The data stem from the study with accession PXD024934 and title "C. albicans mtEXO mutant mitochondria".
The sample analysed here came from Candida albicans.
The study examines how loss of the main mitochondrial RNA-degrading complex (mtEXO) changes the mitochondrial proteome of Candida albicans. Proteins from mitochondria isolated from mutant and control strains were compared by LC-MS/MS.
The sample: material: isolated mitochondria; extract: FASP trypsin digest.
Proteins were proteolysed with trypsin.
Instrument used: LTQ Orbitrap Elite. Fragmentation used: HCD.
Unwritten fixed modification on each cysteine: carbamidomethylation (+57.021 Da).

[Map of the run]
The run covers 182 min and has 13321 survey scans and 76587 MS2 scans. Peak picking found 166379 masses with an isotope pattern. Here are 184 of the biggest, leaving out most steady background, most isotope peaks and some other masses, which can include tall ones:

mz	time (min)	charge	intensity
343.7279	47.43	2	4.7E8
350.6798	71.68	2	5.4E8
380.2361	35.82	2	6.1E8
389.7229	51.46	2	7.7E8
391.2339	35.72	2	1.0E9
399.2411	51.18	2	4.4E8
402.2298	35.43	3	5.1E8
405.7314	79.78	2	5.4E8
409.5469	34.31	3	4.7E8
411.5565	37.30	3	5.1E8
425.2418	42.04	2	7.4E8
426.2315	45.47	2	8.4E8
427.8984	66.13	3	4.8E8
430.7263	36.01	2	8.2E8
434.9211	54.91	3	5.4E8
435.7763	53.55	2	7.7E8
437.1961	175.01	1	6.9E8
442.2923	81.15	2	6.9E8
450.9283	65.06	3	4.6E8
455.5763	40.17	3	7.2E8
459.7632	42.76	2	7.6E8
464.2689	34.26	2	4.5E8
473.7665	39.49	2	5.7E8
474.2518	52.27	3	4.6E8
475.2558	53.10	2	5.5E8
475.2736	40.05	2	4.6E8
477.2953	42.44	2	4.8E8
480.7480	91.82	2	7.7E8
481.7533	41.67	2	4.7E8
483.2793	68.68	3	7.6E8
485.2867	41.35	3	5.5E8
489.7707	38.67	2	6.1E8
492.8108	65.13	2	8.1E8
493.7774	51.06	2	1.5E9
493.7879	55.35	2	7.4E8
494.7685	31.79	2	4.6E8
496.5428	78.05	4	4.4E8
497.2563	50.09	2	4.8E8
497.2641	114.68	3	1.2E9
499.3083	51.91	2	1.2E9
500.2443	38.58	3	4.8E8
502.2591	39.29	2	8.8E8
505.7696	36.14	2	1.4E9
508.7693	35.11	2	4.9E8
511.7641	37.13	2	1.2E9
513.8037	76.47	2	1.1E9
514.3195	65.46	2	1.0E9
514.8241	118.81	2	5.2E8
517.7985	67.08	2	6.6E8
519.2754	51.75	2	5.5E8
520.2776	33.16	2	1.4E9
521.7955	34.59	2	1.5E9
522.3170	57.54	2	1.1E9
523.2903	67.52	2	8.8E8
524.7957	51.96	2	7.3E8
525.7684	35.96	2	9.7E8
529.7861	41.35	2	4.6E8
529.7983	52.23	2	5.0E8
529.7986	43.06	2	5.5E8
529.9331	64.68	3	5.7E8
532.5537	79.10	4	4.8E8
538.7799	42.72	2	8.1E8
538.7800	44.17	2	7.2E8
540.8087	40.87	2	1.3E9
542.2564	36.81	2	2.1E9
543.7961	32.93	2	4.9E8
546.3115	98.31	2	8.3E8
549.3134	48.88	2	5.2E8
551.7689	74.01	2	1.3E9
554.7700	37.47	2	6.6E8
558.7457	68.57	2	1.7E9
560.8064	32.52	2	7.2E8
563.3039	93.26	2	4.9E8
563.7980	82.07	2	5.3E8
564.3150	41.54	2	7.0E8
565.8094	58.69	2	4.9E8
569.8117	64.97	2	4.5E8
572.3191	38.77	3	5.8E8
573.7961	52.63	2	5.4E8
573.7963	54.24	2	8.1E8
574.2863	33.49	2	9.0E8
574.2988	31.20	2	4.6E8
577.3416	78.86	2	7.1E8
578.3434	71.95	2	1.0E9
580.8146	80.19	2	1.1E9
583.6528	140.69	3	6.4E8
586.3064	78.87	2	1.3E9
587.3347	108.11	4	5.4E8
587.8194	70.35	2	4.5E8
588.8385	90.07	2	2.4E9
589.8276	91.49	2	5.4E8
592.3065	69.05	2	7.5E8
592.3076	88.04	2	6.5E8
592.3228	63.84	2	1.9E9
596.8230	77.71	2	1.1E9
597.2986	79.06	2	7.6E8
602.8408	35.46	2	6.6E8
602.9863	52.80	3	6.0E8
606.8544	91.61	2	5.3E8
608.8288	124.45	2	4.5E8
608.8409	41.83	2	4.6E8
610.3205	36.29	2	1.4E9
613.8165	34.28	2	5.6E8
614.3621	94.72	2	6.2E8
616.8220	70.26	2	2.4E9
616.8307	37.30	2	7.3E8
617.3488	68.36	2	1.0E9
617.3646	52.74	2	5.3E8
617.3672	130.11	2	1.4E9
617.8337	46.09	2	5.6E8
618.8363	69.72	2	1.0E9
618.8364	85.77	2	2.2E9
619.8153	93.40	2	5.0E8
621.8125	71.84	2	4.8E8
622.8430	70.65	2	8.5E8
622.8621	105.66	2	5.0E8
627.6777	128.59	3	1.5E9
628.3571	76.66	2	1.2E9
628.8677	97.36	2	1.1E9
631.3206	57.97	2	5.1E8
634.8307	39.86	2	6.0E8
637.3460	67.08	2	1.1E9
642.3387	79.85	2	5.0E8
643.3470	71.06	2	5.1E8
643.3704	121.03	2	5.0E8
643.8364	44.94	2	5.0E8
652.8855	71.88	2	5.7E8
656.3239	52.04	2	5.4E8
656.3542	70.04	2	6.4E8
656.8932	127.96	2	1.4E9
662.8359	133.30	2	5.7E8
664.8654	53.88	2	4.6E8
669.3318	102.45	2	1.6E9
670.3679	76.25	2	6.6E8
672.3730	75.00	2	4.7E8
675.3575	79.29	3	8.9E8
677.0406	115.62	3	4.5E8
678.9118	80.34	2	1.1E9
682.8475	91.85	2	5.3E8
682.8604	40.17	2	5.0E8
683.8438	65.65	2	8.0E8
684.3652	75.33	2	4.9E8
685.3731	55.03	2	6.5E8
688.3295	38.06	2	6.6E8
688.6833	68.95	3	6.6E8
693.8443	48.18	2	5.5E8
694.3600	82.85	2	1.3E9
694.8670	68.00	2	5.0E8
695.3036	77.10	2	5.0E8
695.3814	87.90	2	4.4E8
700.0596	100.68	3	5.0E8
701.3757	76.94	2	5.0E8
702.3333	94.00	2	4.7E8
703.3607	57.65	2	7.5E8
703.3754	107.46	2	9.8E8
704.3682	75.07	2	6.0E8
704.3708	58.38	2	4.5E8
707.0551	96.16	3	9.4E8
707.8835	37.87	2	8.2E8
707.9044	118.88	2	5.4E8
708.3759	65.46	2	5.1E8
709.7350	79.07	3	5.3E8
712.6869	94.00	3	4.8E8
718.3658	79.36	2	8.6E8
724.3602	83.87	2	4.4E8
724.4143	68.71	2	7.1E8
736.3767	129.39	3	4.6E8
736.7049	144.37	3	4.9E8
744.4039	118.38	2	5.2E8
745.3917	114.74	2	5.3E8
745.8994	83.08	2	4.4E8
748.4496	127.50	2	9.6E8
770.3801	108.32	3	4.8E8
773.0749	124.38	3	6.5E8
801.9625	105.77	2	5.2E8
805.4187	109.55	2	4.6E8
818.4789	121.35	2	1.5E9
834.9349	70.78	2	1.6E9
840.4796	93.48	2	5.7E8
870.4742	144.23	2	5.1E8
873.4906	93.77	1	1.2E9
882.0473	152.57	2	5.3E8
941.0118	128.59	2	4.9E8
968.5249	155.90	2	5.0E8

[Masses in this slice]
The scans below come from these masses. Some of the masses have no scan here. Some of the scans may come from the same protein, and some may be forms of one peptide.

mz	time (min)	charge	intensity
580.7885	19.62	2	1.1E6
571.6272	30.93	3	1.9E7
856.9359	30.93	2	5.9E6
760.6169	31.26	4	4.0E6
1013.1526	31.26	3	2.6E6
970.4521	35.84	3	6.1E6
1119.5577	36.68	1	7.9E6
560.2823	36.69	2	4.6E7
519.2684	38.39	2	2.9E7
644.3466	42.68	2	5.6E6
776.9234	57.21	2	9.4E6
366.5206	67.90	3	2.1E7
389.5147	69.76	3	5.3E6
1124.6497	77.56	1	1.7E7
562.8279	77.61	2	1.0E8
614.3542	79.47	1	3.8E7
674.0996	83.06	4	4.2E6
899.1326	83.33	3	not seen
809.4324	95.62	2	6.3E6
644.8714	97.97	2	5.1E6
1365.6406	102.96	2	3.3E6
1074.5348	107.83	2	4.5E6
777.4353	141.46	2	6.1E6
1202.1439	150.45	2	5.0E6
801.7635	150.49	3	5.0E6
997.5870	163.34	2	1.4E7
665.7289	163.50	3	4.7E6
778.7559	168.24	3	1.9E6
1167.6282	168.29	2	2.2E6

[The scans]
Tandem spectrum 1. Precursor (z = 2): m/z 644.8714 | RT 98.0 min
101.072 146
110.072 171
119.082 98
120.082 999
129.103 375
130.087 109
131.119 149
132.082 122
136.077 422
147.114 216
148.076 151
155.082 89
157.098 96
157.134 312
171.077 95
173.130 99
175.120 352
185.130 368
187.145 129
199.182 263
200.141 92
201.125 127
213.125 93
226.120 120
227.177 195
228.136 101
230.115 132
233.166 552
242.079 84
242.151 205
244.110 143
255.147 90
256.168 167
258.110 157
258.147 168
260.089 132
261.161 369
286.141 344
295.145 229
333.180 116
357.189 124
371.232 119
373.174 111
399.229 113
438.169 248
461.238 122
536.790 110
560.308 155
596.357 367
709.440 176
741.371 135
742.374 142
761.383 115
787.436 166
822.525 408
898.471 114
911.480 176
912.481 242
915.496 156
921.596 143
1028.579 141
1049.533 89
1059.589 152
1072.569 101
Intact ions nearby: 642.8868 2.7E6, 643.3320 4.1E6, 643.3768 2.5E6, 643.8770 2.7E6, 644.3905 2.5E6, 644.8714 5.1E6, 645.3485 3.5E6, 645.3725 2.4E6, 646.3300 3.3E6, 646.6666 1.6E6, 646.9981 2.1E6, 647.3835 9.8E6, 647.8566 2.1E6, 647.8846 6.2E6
Peptide call: FLIQNIVQGEK [confident]
Source protein: Mitochondrial zinc maintenance protein 1, mitochondrial (MZM1, Q5A7N3)
Peak identities: 101.072 [immonium Q], 120.082 [immonium F], 129.103 [y1-H2O], 130.087 [y1-NH3], 147.114 [y1], 233.166 [a2], 258.147 [y2-H2O], 261.161 [b2], 333.180 [y3], 461.238 [y4], 560.308 [y5], 787.436 [y7], 898.471 [y8-NH3], 915.496 [y8], 1028.579 [y9]

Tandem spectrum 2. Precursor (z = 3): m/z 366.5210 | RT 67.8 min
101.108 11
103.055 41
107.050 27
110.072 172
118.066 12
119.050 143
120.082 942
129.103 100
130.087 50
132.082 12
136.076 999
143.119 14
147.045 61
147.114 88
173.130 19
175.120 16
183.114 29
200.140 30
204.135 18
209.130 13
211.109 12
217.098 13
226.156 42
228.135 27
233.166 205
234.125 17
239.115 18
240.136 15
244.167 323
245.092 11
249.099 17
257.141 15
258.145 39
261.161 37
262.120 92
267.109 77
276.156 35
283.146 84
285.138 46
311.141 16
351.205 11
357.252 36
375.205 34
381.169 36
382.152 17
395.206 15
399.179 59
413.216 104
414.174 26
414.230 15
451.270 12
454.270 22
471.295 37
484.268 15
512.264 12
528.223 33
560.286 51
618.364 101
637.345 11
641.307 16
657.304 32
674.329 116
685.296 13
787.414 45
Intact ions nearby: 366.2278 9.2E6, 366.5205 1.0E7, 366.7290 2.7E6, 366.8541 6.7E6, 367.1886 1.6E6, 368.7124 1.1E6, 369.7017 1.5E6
Peptide call: YFLNFHEK [confident]
Source protein: Mitochondrial zinc maintenance protein 1, mitochondrial (MZM1, Q5A7N3)
Peak identities: 101.108 [immonium K], 110.072 [immonium H], 120.082 [immonium F], 129.103 [y1-H2O], 130.087 [y1-NH3], 136.076 [immonium Y], 147.114 [y1], 200.140 [internal LN-CO], 228.135 [internal LN], 233.166 [internal FL-CO], 234.125 [internal NF-CO], 239.115 [internal HE-CO], 249.099 [internal HE-H2O], 257.141 [internal FH-CO], 258.145 [y2-H2O], 261.161 [internal FL], 262.120 [internal NF], 267.109 [internal HE], 276.156 [y2], 283.146 [a2], 285.138 [internal FH], 311.141 [b2], 375.205 [internal FLN], 395.206 [y3-H2O], 399.179 [internal NFH], 413.216 [y3], 512.264 [internal LNFH], 528.223 [internal NFHE], 560.286 [y4], 657.304 [y5-NH3], 674.329 [y5], 787.414 [y6]

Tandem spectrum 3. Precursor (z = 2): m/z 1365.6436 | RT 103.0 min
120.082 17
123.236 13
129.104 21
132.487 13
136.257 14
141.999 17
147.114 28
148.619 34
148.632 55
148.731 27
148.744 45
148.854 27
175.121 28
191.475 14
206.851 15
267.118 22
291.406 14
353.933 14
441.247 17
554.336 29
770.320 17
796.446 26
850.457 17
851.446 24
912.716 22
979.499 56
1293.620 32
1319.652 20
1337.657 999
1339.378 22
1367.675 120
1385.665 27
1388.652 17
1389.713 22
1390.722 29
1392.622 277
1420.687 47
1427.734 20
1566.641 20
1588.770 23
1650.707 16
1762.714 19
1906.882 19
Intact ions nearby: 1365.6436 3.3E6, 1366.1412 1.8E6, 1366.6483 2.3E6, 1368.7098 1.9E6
Peptide call: not identified

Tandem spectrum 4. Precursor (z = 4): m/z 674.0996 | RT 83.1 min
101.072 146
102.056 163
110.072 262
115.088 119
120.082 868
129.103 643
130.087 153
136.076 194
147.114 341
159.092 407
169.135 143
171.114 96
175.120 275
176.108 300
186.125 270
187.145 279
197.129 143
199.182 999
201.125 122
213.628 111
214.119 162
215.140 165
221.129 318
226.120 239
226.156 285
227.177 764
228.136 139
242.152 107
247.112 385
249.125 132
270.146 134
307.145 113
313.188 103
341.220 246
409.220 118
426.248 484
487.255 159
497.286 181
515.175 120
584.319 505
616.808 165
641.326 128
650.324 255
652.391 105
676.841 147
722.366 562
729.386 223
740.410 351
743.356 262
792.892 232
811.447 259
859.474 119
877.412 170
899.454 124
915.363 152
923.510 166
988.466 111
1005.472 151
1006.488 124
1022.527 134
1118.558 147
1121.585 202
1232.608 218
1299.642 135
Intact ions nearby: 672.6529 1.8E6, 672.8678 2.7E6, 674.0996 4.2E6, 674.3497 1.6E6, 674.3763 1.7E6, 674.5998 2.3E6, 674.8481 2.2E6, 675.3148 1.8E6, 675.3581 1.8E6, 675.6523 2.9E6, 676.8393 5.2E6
Peptide call: FTPQSTLNFTVPKPTAETDDKVEK [tentative]
Source protein: Ist2p (IST2, A0A1D8PE41), if the peptide is right
Peak identities: 101.072 [immonium Q], 102.056 [immonium E], 120.082 [immonium F], 129.103 [y1-H2O], 130.087 [y1-NH3], 147.114 [y1], 221.129 [a2], 249.125 [b2], 616.808 [y11++], 729.386 [y13++], 1232.608 [y11]

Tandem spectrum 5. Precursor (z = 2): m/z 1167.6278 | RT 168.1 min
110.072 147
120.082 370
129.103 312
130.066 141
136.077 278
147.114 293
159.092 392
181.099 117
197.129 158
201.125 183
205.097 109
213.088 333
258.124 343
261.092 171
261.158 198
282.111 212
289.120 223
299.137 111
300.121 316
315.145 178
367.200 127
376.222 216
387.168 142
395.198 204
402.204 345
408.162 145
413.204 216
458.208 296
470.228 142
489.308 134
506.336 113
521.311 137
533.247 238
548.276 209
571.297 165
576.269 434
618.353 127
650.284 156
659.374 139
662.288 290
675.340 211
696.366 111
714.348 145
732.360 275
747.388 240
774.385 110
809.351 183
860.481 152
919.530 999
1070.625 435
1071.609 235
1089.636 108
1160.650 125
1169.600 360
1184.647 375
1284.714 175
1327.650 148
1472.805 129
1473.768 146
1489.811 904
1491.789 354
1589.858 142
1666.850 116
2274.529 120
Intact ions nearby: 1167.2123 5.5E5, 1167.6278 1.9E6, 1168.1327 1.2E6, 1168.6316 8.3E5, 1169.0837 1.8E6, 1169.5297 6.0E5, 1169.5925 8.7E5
Peptide call: GIPDSLYVPTMAGIPTSLFLNK [fairly confident]
Source protein: NADH dehydrogenase (Ubiquinone) complex I, assembly factor 6 (NDU1, A0A1D8PJ15)
Peak identities: 120.082 [immonium F], 129.103 [y1-H2O], 136.077 [immonium Y], 147.114 [y1], 261.158 [y2], 282.111 [internal PDS-H2O], 300.121 [internal PDS], 413.204 [internal IPDS], 458.208 [internal PTMAG], 470.228 [b5], 521.311 [y4], 571.297 [internal PTMAGI], 576.269 [internal PDSLY], 675.340 [internal PDSLYV], 919.530 [y8], 1089.636 [y10], 1472.805 [y14-NH3], 1489.811 [y14]

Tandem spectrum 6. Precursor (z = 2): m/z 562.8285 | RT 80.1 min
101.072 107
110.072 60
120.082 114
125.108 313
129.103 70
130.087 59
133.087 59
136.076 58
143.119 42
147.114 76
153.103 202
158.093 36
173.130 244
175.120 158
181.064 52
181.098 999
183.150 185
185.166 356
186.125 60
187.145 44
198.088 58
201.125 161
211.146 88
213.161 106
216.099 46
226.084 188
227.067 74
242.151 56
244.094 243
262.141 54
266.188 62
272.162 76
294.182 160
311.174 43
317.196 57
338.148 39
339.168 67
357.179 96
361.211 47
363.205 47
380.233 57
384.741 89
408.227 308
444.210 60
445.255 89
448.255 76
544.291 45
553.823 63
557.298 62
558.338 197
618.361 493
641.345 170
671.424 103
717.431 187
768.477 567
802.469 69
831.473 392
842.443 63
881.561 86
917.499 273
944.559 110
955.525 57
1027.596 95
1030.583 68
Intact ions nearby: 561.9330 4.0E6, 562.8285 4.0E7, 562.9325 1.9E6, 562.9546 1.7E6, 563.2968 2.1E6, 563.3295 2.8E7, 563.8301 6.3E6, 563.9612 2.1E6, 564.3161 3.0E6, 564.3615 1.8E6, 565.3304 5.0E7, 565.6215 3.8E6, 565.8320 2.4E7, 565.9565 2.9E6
Peptide call: QDLPILQAAR [confident]
Source protein: Mitochondrial zinc maintenance protein 1, mitochondrial (MZM1, Q5A7N3)
Peak identities: 101.072 [a1], 158.093 [y1-NH3], 175.120 [y1], 216.099 [a2], 226.084 [b2-H2O], 227.067 [b2-NH3], 244.094 [b2], 317.196 [y3], 339.168 [b3-H2O], 357.179 [b3], 384.741 [y7++], 445.255 [y4], 553.823 [prec-H2O++], 558.338 [y5], 671.424 [y6], 768.477 [y7], 881.561 [y8]

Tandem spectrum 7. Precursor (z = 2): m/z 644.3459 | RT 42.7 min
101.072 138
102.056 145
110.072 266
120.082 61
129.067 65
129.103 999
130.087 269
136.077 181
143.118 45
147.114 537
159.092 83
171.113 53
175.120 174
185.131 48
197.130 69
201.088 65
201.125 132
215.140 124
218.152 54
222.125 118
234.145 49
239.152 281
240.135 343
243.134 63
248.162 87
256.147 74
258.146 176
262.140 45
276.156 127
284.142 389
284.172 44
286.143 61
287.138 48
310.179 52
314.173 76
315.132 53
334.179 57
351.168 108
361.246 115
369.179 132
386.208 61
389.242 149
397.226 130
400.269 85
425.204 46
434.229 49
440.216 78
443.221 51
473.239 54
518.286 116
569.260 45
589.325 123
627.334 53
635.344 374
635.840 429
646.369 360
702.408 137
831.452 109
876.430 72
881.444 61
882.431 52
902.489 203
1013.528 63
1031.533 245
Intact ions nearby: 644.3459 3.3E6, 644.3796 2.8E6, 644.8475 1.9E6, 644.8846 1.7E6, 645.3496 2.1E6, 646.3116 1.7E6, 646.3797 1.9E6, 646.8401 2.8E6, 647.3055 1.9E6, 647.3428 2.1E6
Peptide call: QKEAELAELEK [confident]
Source protein: Ist2p (IST2, A0A1D8PE41)
Peak identities: 101.072 [a1], 102.056 [immonium E], 129.103 [y1-H2O], 130.087 [y1-NH3], 147.114 [y1], 185.131 [internal LA], 201.088 [internal EA], 215.140 [internal EL-CO], 239.152 [b2-H2O], 240.135 [b2-NH3], 243.134 [internal EL], 258.146 [y2-H2O], 276.156 [y2], 314.173 [internal AEL], 369.179 [b3-NH3], 386.208 [b3], 389.242 [y3], 440.216 [b4-NH3], 518.286 [y4], 569.260 [b5-NH3], 589.325 [y5], 635.344 [prec-H2O++], 635.840 [prec-NH3++], 702.408 [y6], 831.452 [y7], 881.444 [b8-H2O], 882.431 [b8-NH3], 902.489 [y8], 1013.528 [y9-H2O], 1031.533 [y9]

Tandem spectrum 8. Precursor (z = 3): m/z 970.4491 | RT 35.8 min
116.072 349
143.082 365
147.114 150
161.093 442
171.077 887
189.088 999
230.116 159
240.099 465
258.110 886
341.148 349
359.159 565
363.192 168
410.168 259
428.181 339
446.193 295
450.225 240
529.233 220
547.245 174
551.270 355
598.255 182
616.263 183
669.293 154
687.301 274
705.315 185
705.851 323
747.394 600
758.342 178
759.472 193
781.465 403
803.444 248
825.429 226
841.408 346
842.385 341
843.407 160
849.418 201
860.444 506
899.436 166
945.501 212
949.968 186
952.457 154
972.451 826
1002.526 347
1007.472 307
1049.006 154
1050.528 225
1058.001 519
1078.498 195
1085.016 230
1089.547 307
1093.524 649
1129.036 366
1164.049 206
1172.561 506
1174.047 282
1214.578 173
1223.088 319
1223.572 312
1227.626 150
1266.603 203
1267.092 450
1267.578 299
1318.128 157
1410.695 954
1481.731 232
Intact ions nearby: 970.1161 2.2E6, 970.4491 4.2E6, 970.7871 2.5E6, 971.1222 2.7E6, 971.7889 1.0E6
Peptide call: STSTSTSAATDTTNTAPSHSGPTPVTSSEK selected as M+1 [confident]
Source protein: Ist2p (IST2, A0A1D8PE41)
Peak identities: 143.082 [internal AA], 147.114 [y1], 161.093 [a2], 171.077 [b2-H2O], 189.088 [b2], 230.116 [internal SAA], 258.110 [b3-H2O], 359.159 [b4-H2O], 363.192 [y3], 446.193 [b5-H2O], 450.225 [y4], 547.245 [b6-H2O], 551.270 [y5], 705.315 [b8-H2O], 705.851 [y14++], 747.394 [y7], 899.436 [y18++], 945.501 [y9], 949.968 [y19++], 1002.526 [y10], 1007.472 [y20++], 1049.006 [y21-H2O++], 1058.001 [y21++], 1085.016 [y22-NH3++], 1089.547 [y11], 1093.524 [y22++], 1129.036 [y23++], 1164.049 [y24-NH3++], 1172.561 [y24++], 1214.578 [y25-NH3++], 1223.088 [y25++], 1266.603 [y26++], 1410.695 [y14], 1481.731 [y15]

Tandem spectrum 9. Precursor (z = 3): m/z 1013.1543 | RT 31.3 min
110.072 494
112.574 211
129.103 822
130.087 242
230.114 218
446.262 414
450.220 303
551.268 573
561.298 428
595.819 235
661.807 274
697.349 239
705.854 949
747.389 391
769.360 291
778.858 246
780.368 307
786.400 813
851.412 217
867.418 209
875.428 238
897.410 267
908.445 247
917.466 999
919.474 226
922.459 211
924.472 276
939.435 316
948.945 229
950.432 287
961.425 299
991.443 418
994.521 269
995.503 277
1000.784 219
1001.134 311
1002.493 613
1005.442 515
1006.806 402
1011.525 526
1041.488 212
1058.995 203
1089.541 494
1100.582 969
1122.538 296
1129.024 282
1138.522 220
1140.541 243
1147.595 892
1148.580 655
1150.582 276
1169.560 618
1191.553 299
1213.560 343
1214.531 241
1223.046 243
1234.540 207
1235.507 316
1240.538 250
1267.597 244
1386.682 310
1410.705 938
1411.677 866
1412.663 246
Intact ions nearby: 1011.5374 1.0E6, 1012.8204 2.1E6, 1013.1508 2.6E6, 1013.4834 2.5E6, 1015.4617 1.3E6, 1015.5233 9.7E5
Peptide call: KSTSTSTSAATDTTNTAPSHSGPTPVTSSEK selected as M+1 [fairly confident]
Source protein: Ist2p (IST2, A0A1D8PE41)
Peak identities: 110.072 [immonium H], 129.103 [y1-H2O], 130.087 [y1-NH3], 230.114 [internal SAA], 450.220 [y4], 551.268 [y5], 661.807 [b14-H2O++], 705.854 [y14++], 747.389 [y7], 769.360 [b16-H2O++], 780.368 [b8], 851.412 [b9], 897.410 [b19-NH3++], 922.459 [b10], 1002.493 [y10], 1006.806 [prec-H2O+++], 1089.541 [y11], 1129.024 [y23++], 1138.522 [b12], 1410.705 [y14]

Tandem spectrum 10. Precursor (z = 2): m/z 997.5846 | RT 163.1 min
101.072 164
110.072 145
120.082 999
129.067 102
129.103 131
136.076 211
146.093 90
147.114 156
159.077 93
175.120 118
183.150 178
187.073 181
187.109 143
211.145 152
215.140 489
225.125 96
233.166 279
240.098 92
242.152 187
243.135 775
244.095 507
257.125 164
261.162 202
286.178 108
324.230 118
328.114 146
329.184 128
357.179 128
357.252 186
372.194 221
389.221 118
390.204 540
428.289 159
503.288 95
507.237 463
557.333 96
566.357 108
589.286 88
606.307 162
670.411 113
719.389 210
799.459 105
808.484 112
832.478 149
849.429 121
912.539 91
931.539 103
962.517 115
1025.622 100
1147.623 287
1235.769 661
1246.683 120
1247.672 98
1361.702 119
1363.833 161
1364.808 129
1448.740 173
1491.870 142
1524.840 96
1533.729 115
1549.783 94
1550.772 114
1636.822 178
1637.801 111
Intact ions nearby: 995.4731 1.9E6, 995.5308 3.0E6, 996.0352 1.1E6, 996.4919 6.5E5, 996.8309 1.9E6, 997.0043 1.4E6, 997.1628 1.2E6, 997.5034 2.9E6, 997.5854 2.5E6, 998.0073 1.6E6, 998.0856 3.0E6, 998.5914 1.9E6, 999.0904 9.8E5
Peptide call: EIFIQQPILLELEAPIK [confident]
Source protein: Serine/threonine-protein phosphatase (GLC7, Q59N42)
Peak identities: 101.072 [immonium Q], 120.082 [immonium F], 129.103 [y1-H2O], 147.114 [y1], 183.150 [internal PI-CO], 211.145 [internal PI], 215.140 [a2], 225.125 [b2-H2O], 233.166 [internal IF-CO], 242.152 [internal IQ], 243.135 [b2], 257.125 [internal QQ], 261.162 [internal IF], 324.230 [internal PIL], 357.252 [y3], 372.194 [b3-H2O], 389.221 [internal FIQ], 390.204 [b3], 428.289 [y4], 503.288 [b4], 557.333 [y5], 566.357 [internal PILLE], 670.411 [y6], 799.459 [y7], 912.539 [y8], 1025.622 [y9], 1235.769 [y11], 1363.833 [y12], 1491.870 [y13]

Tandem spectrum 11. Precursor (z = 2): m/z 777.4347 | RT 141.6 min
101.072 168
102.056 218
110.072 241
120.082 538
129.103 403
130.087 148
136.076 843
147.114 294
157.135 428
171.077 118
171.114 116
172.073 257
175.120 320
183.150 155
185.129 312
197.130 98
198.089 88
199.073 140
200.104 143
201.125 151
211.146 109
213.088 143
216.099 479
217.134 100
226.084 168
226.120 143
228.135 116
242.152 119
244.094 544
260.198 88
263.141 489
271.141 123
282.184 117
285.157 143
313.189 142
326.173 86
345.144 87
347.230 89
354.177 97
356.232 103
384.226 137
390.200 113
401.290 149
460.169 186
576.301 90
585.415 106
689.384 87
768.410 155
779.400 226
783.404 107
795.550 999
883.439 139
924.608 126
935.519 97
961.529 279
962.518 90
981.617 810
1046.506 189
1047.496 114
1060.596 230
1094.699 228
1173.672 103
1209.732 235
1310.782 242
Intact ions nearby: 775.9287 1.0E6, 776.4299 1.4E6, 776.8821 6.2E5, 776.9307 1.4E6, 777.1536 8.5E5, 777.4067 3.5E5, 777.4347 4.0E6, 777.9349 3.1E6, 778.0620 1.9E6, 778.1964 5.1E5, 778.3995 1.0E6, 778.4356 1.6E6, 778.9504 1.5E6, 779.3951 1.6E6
Peptide call: NETDLGEPIAILLR [confident]
Source protein: NADH dehydrogenase (Ubiquinone) complex I, assembly factor 6 (NDU1, A0A1D8PJ15)
Peak identities: 102.056 [immonium E], 175.120 [y1], 216.099 [a2], 226.084 [b2-H2O], 244.094 [b2], 282.184 [internal PIA], 345.144 [b3], 401.290 [y3], 460.169 [b4], 585.415 [y5], 795.550 [y7], 981.617 [y9], 1094.699 [y10], 1209.732 [y11], 1310.782 [y12]
Probably mixed in: NKPDISQIYNLYDFEFVAR, 3+, precursor 778.06. Ions: 768.410 [y6], 783.404 [b7], 883.439 [y7], 1046.506 [y8]

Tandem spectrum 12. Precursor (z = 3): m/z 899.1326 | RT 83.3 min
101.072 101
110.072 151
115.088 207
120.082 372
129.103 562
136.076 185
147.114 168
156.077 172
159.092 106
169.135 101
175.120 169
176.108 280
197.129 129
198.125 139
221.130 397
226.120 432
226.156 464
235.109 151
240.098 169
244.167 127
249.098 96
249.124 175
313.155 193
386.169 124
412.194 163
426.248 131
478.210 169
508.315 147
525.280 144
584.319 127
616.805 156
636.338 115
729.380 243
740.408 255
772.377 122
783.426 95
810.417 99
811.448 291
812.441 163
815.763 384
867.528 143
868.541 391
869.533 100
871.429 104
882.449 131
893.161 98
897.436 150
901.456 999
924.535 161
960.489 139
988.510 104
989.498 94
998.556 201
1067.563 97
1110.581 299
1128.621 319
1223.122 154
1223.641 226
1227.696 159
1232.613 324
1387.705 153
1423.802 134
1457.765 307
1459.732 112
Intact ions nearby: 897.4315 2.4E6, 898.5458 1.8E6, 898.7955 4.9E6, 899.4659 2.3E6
Peptide call: FTPQSTLNFTVPKPTAETDDKVEK selected as M+2 [tentative] or FTPQSTLN[+0.9840]FTVPKPTAETDDKVEK selected as M+1 [doubtful]
The 1 Da shift has two readings: isotope or deamidation.
Source protein: Ist2p (IST2, A0A1D8PE41), if the peptide is right
Peak identities (top candidate): 101.072 [immonium Q], 120.082 [immonium F], 129.103 [y1-H2O], 147.114 [y1], 221.130 [a2], 249.124 [b2], 616.805 [y11++], 729.380 [y13++], 815.763 [y22+++], 871.429 [b8-H2O], 1110.581 [y20++], 1223.122 [y22++], 1232.613 [y11], 1457.765 [y13]

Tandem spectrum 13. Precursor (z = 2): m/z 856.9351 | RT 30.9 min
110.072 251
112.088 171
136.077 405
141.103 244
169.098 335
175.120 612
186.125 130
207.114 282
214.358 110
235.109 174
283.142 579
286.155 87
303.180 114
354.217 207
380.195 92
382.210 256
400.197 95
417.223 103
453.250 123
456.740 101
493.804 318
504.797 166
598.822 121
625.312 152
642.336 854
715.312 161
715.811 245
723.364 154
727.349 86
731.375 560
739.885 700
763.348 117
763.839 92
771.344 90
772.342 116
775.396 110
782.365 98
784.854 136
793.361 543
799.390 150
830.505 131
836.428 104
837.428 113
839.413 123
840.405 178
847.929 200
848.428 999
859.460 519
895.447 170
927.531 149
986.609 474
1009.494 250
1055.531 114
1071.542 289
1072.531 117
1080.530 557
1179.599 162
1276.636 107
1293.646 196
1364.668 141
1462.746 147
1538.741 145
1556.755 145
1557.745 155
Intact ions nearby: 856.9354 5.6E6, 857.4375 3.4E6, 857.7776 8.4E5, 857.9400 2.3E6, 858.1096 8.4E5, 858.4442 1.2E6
Peptide call: YAPANVANNRPGANQR [confident]
Source protein: Serine/threonine-protein phosphatase (GLC7, Q59N42)
Peak identities: 112.088 [immonium R-NH3], 136.077 [immonium Y], 141.103 [internal AP-CO], 169.098 [internal AP], 175.120 [y1], 207.114 [a2], 235.109 [b2], 283.142 [internal PAN], 286.155 [y2-NH3], 303.180 [y2], 382.210 [internal PANV], 400.197 [y3-NH3], 417.223 [y3], 453.250 [internal PANVA], 456.740 [y8++], 598.822 [y11++], 625.312 [y6-NH3], 642.336 [y6], 731.375 [y14-NH3++], 739.885 [y14++], 775.396 [y15++], 847.929 [prec-H2O++], 848.428 [prec-NH3++], 895.447 [y8-NH3], 1009.494 [y9-NH3], 1071.542 [b10], 1080.530 [y10-NH3], 1179.599 [y11-NH3], 1293.646 [y12-NH3], 1364.668 [y13-NH3], 1538.741 [b15]

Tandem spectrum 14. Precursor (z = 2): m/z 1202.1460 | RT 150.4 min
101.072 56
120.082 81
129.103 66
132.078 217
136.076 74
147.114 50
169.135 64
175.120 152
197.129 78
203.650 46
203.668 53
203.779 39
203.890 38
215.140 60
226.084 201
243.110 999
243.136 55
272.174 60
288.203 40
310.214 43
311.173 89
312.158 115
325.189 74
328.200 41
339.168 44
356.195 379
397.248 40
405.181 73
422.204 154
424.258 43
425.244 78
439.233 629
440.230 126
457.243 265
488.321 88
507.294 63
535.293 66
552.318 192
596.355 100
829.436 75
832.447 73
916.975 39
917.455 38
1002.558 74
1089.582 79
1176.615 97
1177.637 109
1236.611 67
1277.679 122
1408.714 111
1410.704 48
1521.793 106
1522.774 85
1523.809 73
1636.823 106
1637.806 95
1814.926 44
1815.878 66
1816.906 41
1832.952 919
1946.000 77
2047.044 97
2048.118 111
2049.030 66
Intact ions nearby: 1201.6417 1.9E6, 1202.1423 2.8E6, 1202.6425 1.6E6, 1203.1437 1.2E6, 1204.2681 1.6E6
Peptide call: NQITLPVDLMTSSGLSQESLLR selected as M+1 [confident]
Source protein: NADH dehydrogenase (Ubiquinone) complex I, assembly factor 6 (NDU1, A0A1D8PJ15)
Peak identities: 101.072 [immonium Q], 169.135 [internal PV-CO], 175.120 [y1], 197.129 [internal PV], 215.140 [internal IT], 226.084 [b2-NH3], 243.110 [b2], 288.203 [y2], 310.214 [internal LPV], 312.158 [internal PVD], 328.200 [a3], 339.168 [b3-NH3], 356.195 [b3], 439.233 [b4-H2O], 457.243 [b4], 488.321 [y4], 552.318 [b5-H2O], 832.447 [y7], 916.975 [y17++], 1002.558 [y9], 1089.582 [y10], 1176.615 [y11], 1277.679 [y12], 1408.714 [y13], 1521.793 [y14], 1636.823 [y15], 1814.926 [y17-H2O], 1832.952 [y17], 1946.000 [y18], 2047.044 [y19]

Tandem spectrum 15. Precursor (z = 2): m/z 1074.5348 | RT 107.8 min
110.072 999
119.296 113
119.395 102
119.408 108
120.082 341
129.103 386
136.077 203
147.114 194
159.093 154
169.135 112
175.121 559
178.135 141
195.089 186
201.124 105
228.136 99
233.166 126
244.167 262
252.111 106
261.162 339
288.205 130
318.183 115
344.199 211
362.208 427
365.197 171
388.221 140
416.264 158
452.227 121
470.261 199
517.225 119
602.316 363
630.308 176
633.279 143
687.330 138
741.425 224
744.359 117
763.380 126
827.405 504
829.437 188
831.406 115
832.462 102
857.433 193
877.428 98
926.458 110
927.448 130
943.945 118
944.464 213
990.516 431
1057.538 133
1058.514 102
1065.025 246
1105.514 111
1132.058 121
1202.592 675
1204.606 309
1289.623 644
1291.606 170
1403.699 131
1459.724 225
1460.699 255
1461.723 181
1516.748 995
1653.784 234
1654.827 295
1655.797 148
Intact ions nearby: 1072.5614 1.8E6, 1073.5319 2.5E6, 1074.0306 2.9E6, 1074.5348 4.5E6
Peptide call: IFTMHGGLSPDLNSMEQIR selected as M+2 [confident]
Source protein: Serine/threonine-protein phosphatase (GLC7, Q59N42)
Peak identities: 110.072 [immonium H], 120.082 [immonium F], 175.121 [y1], 195.089 [internal HG], 201.124 [internal LS], 228.136 [internal LN], 233.166 [a2], 252.111 [internal HGG], 261.162 [b2], 288.205 [y2], 344.199 [b3-H2O], 362.208 [b3], 365.197 [internal HGGL], 416.264 [y3], 517.225 [internal FTMH], 602.316 [a5], 630.308 [b5], 687.330 [b6], 744.359 [b7], 763.380 [y6], 827.405 [y15++], 829.437 [a8], 857.433 [b8], 877.428 [y7], 926.458 [b9-H2O], 944.464 [b9], 990.516 [y8], 1065.025 [prec-NH3++], 1105.514 [y9], 1202.592 [y10], 1289.623 [y11], 1459.724 [y13], 1516.748 [y14], 1653.784 [y15]

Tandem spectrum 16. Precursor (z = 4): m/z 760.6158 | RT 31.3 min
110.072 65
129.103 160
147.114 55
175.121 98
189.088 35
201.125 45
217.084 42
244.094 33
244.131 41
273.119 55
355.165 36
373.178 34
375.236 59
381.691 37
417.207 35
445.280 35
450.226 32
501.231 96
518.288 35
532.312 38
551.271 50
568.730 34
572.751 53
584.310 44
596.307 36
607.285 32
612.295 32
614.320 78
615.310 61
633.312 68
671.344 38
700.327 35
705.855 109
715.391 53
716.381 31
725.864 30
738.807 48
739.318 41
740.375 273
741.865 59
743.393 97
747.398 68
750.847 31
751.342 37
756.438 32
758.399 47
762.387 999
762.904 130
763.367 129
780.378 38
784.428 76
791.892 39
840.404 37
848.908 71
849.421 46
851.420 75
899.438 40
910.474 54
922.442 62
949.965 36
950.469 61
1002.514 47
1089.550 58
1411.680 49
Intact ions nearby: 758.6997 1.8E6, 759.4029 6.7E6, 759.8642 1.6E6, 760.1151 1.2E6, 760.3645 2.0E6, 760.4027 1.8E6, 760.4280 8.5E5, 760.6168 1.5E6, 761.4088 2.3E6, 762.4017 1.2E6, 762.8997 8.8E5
Peptide call: KSTSTSTSAATDTTNTAPSHSGPTPVTSSEK selected as M+3 [fairly confident]
Source protein: Ist2p (IST2, A0A1D8PE41)
Peak identities: 110.072 [immonium H], 129.103 [y1-H2O], 147.114 [y1], 244.131 [b5-H2O++], 381.691 [b8-H2O++], 417.207 [b9-H2O++], 450.226 [y4], 551.271 [y5], 633.312 [y6-NH3], 705.855 [y14++], 747.398 [y7], 780.378 [b8], 791.892 [y16++], 840.404 [y17-NH3++], 848.908 [y17++], 851.420 [b9], 899.438 [y18++], 922.442 [b10], 949.965 [y19++], 950.469 [y19++ isotope], 1002.514 [y10], 1089.550 [y11]

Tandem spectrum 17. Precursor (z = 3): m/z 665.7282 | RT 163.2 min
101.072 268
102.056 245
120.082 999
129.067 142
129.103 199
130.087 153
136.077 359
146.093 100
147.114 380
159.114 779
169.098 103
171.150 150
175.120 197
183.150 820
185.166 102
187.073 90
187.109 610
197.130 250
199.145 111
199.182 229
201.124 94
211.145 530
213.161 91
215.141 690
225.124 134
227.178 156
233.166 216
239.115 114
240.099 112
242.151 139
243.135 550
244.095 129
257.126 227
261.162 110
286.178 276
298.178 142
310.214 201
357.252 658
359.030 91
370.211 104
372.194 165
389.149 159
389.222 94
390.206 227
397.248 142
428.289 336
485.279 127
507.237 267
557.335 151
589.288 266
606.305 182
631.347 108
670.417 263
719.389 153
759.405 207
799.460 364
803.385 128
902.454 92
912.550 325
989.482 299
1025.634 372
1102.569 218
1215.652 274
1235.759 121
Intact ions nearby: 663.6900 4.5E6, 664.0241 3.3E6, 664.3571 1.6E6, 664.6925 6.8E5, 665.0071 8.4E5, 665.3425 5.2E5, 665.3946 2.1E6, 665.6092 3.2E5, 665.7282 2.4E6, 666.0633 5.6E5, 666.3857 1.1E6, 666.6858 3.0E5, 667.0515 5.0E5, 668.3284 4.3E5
Peptide call: EIFIQQPILLELEAPIK selected as M+1 [confident]
Source protein: Serine/threonine-protein phosphatase (GLC7, Q59N42)
Peak identities: 101.072 [immonium Q], 102.056 [a1], 120.082 [immonium F], 129.103 [y1-H2O], 130.087 [y1-NH3], 147.114 [y1], 169.098 [internal AP], 183.150 [internal PI-CO], 199.182 [internal IL-CO], 211.145 [internal PI], 215.141 [a2], 225.124 [b2-H2O], 227.178 [internal IL], 233.166 [internal IF-CO], 242.151 [internal IQ], 243.135 [b2], 257.126 [internal QQ], 261.162 [internal IF], 357.252 [y3], 370.211 [internal IQQ], 372.194 [b3-H2O], 389.222 [internal FIQ], 390.206 [b3], 428.289 [y4], 485.279 [b4-H2O], 557.335 [y5], 631.347 [b5], 670.417 [y6], 759.405 [b6], 799.460 [y7], 912.550 [y8], 1025.634 [y9], 1235.759 [y11]

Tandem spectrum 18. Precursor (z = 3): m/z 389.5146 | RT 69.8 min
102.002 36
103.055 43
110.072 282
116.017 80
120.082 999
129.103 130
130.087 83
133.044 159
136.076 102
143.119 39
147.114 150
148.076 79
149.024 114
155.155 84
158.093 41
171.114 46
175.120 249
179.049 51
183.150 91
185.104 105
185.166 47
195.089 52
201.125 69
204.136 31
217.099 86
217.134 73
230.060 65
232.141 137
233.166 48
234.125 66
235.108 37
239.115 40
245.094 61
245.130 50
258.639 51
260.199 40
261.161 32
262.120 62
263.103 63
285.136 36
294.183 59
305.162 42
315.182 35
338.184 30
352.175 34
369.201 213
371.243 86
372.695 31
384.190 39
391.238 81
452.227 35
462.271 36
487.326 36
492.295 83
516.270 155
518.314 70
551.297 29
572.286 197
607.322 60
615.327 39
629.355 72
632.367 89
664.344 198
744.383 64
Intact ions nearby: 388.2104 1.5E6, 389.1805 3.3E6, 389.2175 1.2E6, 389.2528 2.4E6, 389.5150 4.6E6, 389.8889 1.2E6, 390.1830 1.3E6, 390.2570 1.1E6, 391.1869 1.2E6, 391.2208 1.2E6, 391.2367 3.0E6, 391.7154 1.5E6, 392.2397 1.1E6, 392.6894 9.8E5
Peptide call: CNFDLFHGR selected as M+1 [confident]
Source protein: NADH dehydrogenase (Ubiquinone) complex I, assembly factor 6 (NDU1, A0A1D8PJ15)
Peak identities: 110.072 [immonium H], 120.082 [immonium F], 133.044 [a1], 158.093 [y1-NH3], 175.120 [y1], 185.104 [y3++], 195.089 [internal HG], 232.141 [y2], 233.166 [internal LF-CO], 234.125 [internal NF-CO], 235.108 [internal FD-CO], 258.639 [y4++], 261.161 [internal LF], 262.120 [internal NF], 263.103 [internal FD], 285.136 [internal FH], 315.182 [y5++], 352.175 [y3-NH3], 369.201 [y3], 372.695 [y6++], 516.270 [y4], 629.355 [y5], 744.383 [y6]

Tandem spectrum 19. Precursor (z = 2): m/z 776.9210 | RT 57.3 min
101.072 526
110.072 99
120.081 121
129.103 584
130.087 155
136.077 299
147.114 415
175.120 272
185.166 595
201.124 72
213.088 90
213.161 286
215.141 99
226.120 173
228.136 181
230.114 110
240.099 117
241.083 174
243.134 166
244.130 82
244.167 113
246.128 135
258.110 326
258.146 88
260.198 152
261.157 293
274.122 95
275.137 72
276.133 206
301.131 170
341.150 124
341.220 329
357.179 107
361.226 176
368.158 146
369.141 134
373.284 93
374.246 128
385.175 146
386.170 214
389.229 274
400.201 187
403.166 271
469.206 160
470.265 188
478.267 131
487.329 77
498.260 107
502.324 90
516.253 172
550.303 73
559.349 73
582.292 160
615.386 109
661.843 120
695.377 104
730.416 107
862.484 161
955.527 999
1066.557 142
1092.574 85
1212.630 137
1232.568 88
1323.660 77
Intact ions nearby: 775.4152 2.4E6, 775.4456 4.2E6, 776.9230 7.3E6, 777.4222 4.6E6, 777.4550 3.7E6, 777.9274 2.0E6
Peptide call: IVQEQPQDQLLNK [confident]
Source protein: NADH dehydrogenase (Ubiquinone) complex I, assembly factor 6 (NDU1, A0A1D8PJ15)
Peak identities: 101.072 [immonium Q], 129.103 [y1-H2O], 130.087 [y1-NH3], 147.114 [y1], 185.166 [a2], 213.161 [b2], 244.130 [y2-NH3], 261.157 [y2], 341.150 [internal PQD], 341.220 [b3], 357.179 [internal VQE], 368.158 [internal QEQ-H2O], 374.246 [y3], 386.170 [internal QEQ], 469.206 [internal QPQD], 470.265 [b4], 478.267 [y8++], 487.329 [y4], 582.292 [internal PQDQL], 615.386 [y5], 661.843 [y11-H2O++], 695.377 [b6], 730.416 [y6], 955.527 [y8], 1066.557 [y9-NH3], 1212.630 [y10], 1323.660 [y11-NH3]

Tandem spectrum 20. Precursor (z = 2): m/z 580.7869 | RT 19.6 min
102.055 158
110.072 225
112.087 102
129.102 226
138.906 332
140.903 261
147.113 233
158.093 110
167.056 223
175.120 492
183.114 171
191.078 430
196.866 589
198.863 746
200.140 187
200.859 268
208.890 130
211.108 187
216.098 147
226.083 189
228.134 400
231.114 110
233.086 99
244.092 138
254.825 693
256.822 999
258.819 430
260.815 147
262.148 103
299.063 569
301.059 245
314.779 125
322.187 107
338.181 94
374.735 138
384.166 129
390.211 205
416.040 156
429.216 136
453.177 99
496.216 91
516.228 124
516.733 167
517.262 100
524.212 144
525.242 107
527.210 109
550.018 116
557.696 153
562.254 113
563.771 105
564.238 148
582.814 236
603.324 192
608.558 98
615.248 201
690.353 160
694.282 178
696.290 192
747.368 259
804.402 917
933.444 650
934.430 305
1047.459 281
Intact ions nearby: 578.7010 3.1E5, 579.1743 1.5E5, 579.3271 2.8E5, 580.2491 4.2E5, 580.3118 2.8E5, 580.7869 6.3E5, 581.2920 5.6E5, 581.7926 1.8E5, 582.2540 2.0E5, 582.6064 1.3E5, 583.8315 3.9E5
Peptide call: INEGGSNVQSR [confident]
Source protein: NADH dehydrogenase (Ubiquinone) complex I, assembly factor 6 (NDU1, A0A1D8PJ15)
Peak identities: 102.055 [immonium E], 112.087 [immonium R-NH3], 158.093 [y1-NH3], 175.120 [y1], 200.140 [a2], 211.108 [b2-NH3], 226.083 [internal EGG-H2O], 228.134 [b2], 244.092 [internal EGG], 262.148 [y2], 390.211 [y3], 603.324 [y5], 690.353 [y6], 747.368 [y7], 804.402 [y8], 933.444 [y9]

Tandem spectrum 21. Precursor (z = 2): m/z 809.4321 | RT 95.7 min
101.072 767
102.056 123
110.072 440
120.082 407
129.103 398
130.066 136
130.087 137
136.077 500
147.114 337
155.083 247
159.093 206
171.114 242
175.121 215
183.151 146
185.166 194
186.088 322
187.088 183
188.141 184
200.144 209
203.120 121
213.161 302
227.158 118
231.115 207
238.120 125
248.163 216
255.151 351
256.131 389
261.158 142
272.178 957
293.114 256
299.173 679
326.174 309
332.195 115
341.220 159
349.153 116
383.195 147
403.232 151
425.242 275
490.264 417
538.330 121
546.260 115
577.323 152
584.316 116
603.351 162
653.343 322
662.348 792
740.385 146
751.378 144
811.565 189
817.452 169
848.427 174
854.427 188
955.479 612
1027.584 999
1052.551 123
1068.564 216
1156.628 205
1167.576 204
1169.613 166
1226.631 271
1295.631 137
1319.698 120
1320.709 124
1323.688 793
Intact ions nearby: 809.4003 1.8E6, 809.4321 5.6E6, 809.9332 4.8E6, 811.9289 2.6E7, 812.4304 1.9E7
Peptide call: LGQYEPIDVISAANK [confident]
Source protein: Dap2p (DAP2, A0A1D8PNK0)
Peak identities: 101.072 [immonium Q], 102.056 [immonium E], 129.103 [y1-H2O], 130.087 [y1-NH3], 136.077 [immonium Y], 147.114 [y1], 171.114 [b2], 261.158 [y2], 299.173 [b3], 326.174 [internal PID], 332.195 [y3], 349.153 [internal GQY], 403.232 [y4], 425.242 [internal PIDV], 490.264 [y5], 538.330 [internal PIDVI], 603.351 [y6], 817.452 [y8], 1027.584 [y10], 1156.628 [y11], 1319.698 [y12], 1320.709 [y12 isotope]

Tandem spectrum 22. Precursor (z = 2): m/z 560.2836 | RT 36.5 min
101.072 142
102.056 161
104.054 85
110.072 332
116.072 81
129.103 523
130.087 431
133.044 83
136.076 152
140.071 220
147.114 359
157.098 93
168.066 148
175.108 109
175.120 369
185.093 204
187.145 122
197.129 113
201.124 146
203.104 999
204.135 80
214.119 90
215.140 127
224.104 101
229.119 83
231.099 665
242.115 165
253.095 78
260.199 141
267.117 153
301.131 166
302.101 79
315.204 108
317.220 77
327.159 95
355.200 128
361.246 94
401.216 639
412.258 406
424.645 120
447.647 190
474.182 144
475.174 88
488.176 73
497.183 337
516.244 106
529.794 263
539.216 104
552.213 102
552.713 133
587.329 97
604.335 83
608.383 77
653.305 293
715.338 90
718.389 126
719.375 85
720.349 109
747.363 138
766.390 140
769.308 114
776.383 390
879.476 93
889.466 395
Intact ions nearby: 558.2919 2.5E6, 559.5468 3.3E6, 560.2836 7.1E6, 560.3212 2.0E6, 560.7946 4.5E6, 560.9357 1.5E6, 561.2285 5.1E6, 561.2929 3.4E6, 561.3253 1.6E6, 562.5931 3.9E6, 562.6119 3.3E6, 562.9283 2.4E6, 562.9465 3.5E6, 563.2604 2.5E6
Peptide call: TELGDNETIK [confident]
Source protein: Mitochondrial zinc maintenance protein 1, mitochondrial (MZM1, Q5A7N3)
Peak identities: 102.056 [immonium E], 129.103 [y1-H2O], 130.087 [y1-NH3], 147.114 [y1], 203.104 [a2], 231.099 [b2], 260.199 [y2], 361.246 [y3], 604.335 [y5], 776.383 [y7], 889.466 [y8]

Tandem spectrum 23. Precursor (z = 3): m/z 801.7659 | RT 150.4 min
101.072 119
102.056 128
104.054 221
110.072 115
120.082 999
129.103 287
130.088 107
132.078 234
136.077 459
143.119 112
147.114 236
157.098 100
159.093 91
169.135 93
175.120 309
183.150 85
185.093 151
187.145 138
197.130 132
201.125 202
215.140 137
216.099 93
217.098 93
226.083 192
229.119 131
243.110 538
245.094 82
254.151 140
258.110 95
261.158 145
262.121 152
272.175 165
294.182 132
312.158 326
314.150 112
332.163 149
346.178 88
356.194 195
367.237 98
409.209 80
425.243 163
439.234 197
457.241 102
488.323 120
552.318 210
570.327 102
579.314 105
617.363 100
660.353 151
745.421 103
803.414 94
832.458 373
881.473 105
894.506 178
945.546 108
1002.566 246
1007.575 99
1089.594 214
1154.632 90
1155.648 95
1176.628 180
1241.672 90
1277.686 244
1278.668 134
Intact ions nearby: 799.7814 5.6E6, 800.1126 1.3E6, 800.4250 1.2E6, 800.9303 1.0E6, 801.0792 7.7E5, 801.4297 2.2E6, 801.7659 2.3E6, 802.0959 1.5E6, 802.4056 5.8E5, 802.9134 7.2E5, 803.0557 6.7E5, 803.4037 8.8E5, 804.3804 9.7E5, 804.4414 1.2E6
Peptide call: NQITLPVDLMTSSGLSQESLLR selected as M+1 [confident]
Source protein: NADH dehydrogenase (Ubiquinone) complex I, assembly factor 6 (NDU1, A0A1D8PJ15)
Peak identities: 101.072 [immonium Q], 102.056 [immonium E], 104.054 [immonium M], 175.120 [y1], 226.083 [b2-NH3], 243.110 [b2], 312.158 [internal PVD], 346.178 [internal LMT], 356.194 [b3], 425.243 [internal LPVD], 439.234 [b4-H2O], 457.241 [b4], 488.323 [y4], 552.318 [b5-H2O], 570.327 [b5], 617.363 [y5], 745.421 [y6], 832.458 [y7], 881.473 [b8], 945.546 [y8], 1002.566 [y9], 1089.594 [y10], 1176.628 [y11], 1277.686 [y12]

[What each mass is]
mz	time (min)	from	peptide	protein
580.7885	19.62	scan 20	INEGGSNVQSR	NDU1
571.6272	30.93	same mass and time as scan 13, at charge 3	YAPANVANNRPGANQR	GLC7
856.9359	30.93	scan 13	YAPANVANNRPGANQR	GLC7
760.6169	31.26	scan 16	KSTSTSTSAATDTTNTAPSHSGPTPVTSSEK selected as M+3	IST2
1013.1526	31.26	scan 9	KSTSTSTSAATDTTNTAPSHSGPTPVTSSEK selected as M+1	IST2
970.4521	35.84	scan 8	STSTSTSAATDTTNTAPSHSGPTPVTSSEK selected as M+1	IST2
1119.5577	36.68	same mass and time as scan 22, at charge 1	TELGDNETIK	MZM1
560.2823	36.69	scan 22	TELGDNETIK	MZM1
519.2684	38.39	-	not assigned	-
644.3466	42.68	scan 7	QKEAELAELEK	IST2
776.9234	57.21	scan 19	IVQEQPQDQLLNK	NDU1
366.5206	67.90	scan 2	YFLNFHEK	MZM1
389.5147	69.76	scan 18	CNFDLFHGR selected as M+1	NDU1
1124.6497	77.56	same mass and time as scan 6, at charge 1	QDLPILQAAR	MZM1
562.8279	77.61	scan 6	QDLPILQAAR	MZM1
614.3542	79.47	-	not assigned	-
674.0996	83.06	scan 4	FTPQSTLNFTVPKPTAETDDKVEK (uncertain)	IST2, if the peptide is right
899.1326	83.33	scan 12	FTPQSTLNFTVPKPTAETDDKVEK selected as M+2 (uncertain)	IST2, if the peptide is right
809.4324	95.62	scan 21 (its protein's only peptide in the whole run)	LGQYEPIDVISAANK	DAP2 (rests on one peptide)
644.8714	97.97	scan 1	FLIQNIVQGEK	MZM1
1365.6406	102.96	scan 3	not assigned	-
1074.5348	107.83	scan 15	IFTMHGGLSPDLNSMEQIR selected as M+2	GLC7
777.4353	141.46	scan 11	NETDLGEPIAILLR	NDU1
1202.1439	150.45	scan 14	NQITLPVDLMTSSGLSQESLLR selected as M+1	NDU1
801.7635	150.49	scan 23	NQITLPVDLMTSSGLSQESLLR selected as M+1	NDU1
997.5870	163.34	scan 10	EIFIQQPILLELEAPIK	GLC7
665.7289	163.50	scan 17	EIFIQQPILLELEAPIK selected as M+1	GLC7
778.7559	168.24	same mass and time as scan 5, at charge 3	GIPDSLYVPTMAGIPTSLFLNK	NDU1
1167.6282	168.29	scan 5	GIPDSLYVPTMAGIPTSLFLNK	NDU1

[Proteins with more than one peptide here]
- Scans 1, 2, 6 and 22: 4 peptides of Mitochondrial zinc maintenance protein 1, mitochondrial (MZM1, Q5A7N3). These scans cover residues 21-30, 62-72 and 78-95 of its 117 residues.
- Scans 5, 11, 14, 18, 19, 20 and 23: 6 peptides of NADH dehydrogenase (Ubiquinone) complex I, assembly factor 6 (NDU1, A0A1D8PJ15). These scans cover residues 67-77, 115-128, 235-256, 307-319, 327-348 and 352-360 of its 380 residues.
- Scans 7, 8, 9 and 16: 3 peptides of Ist2p (IST2, A0A1D8PE41). These scans cover residues 732-742 and 804-834 of its 953 residues. Scans 4 and 12 may belong here too.
- Scans 10, 13, 15 and 17: 3 peptides of Serine/threonine-protein phosphatase (GLC7, Q59N42). These scans cover residues 47-63, 172-190 and 308-323 of its 330 residues.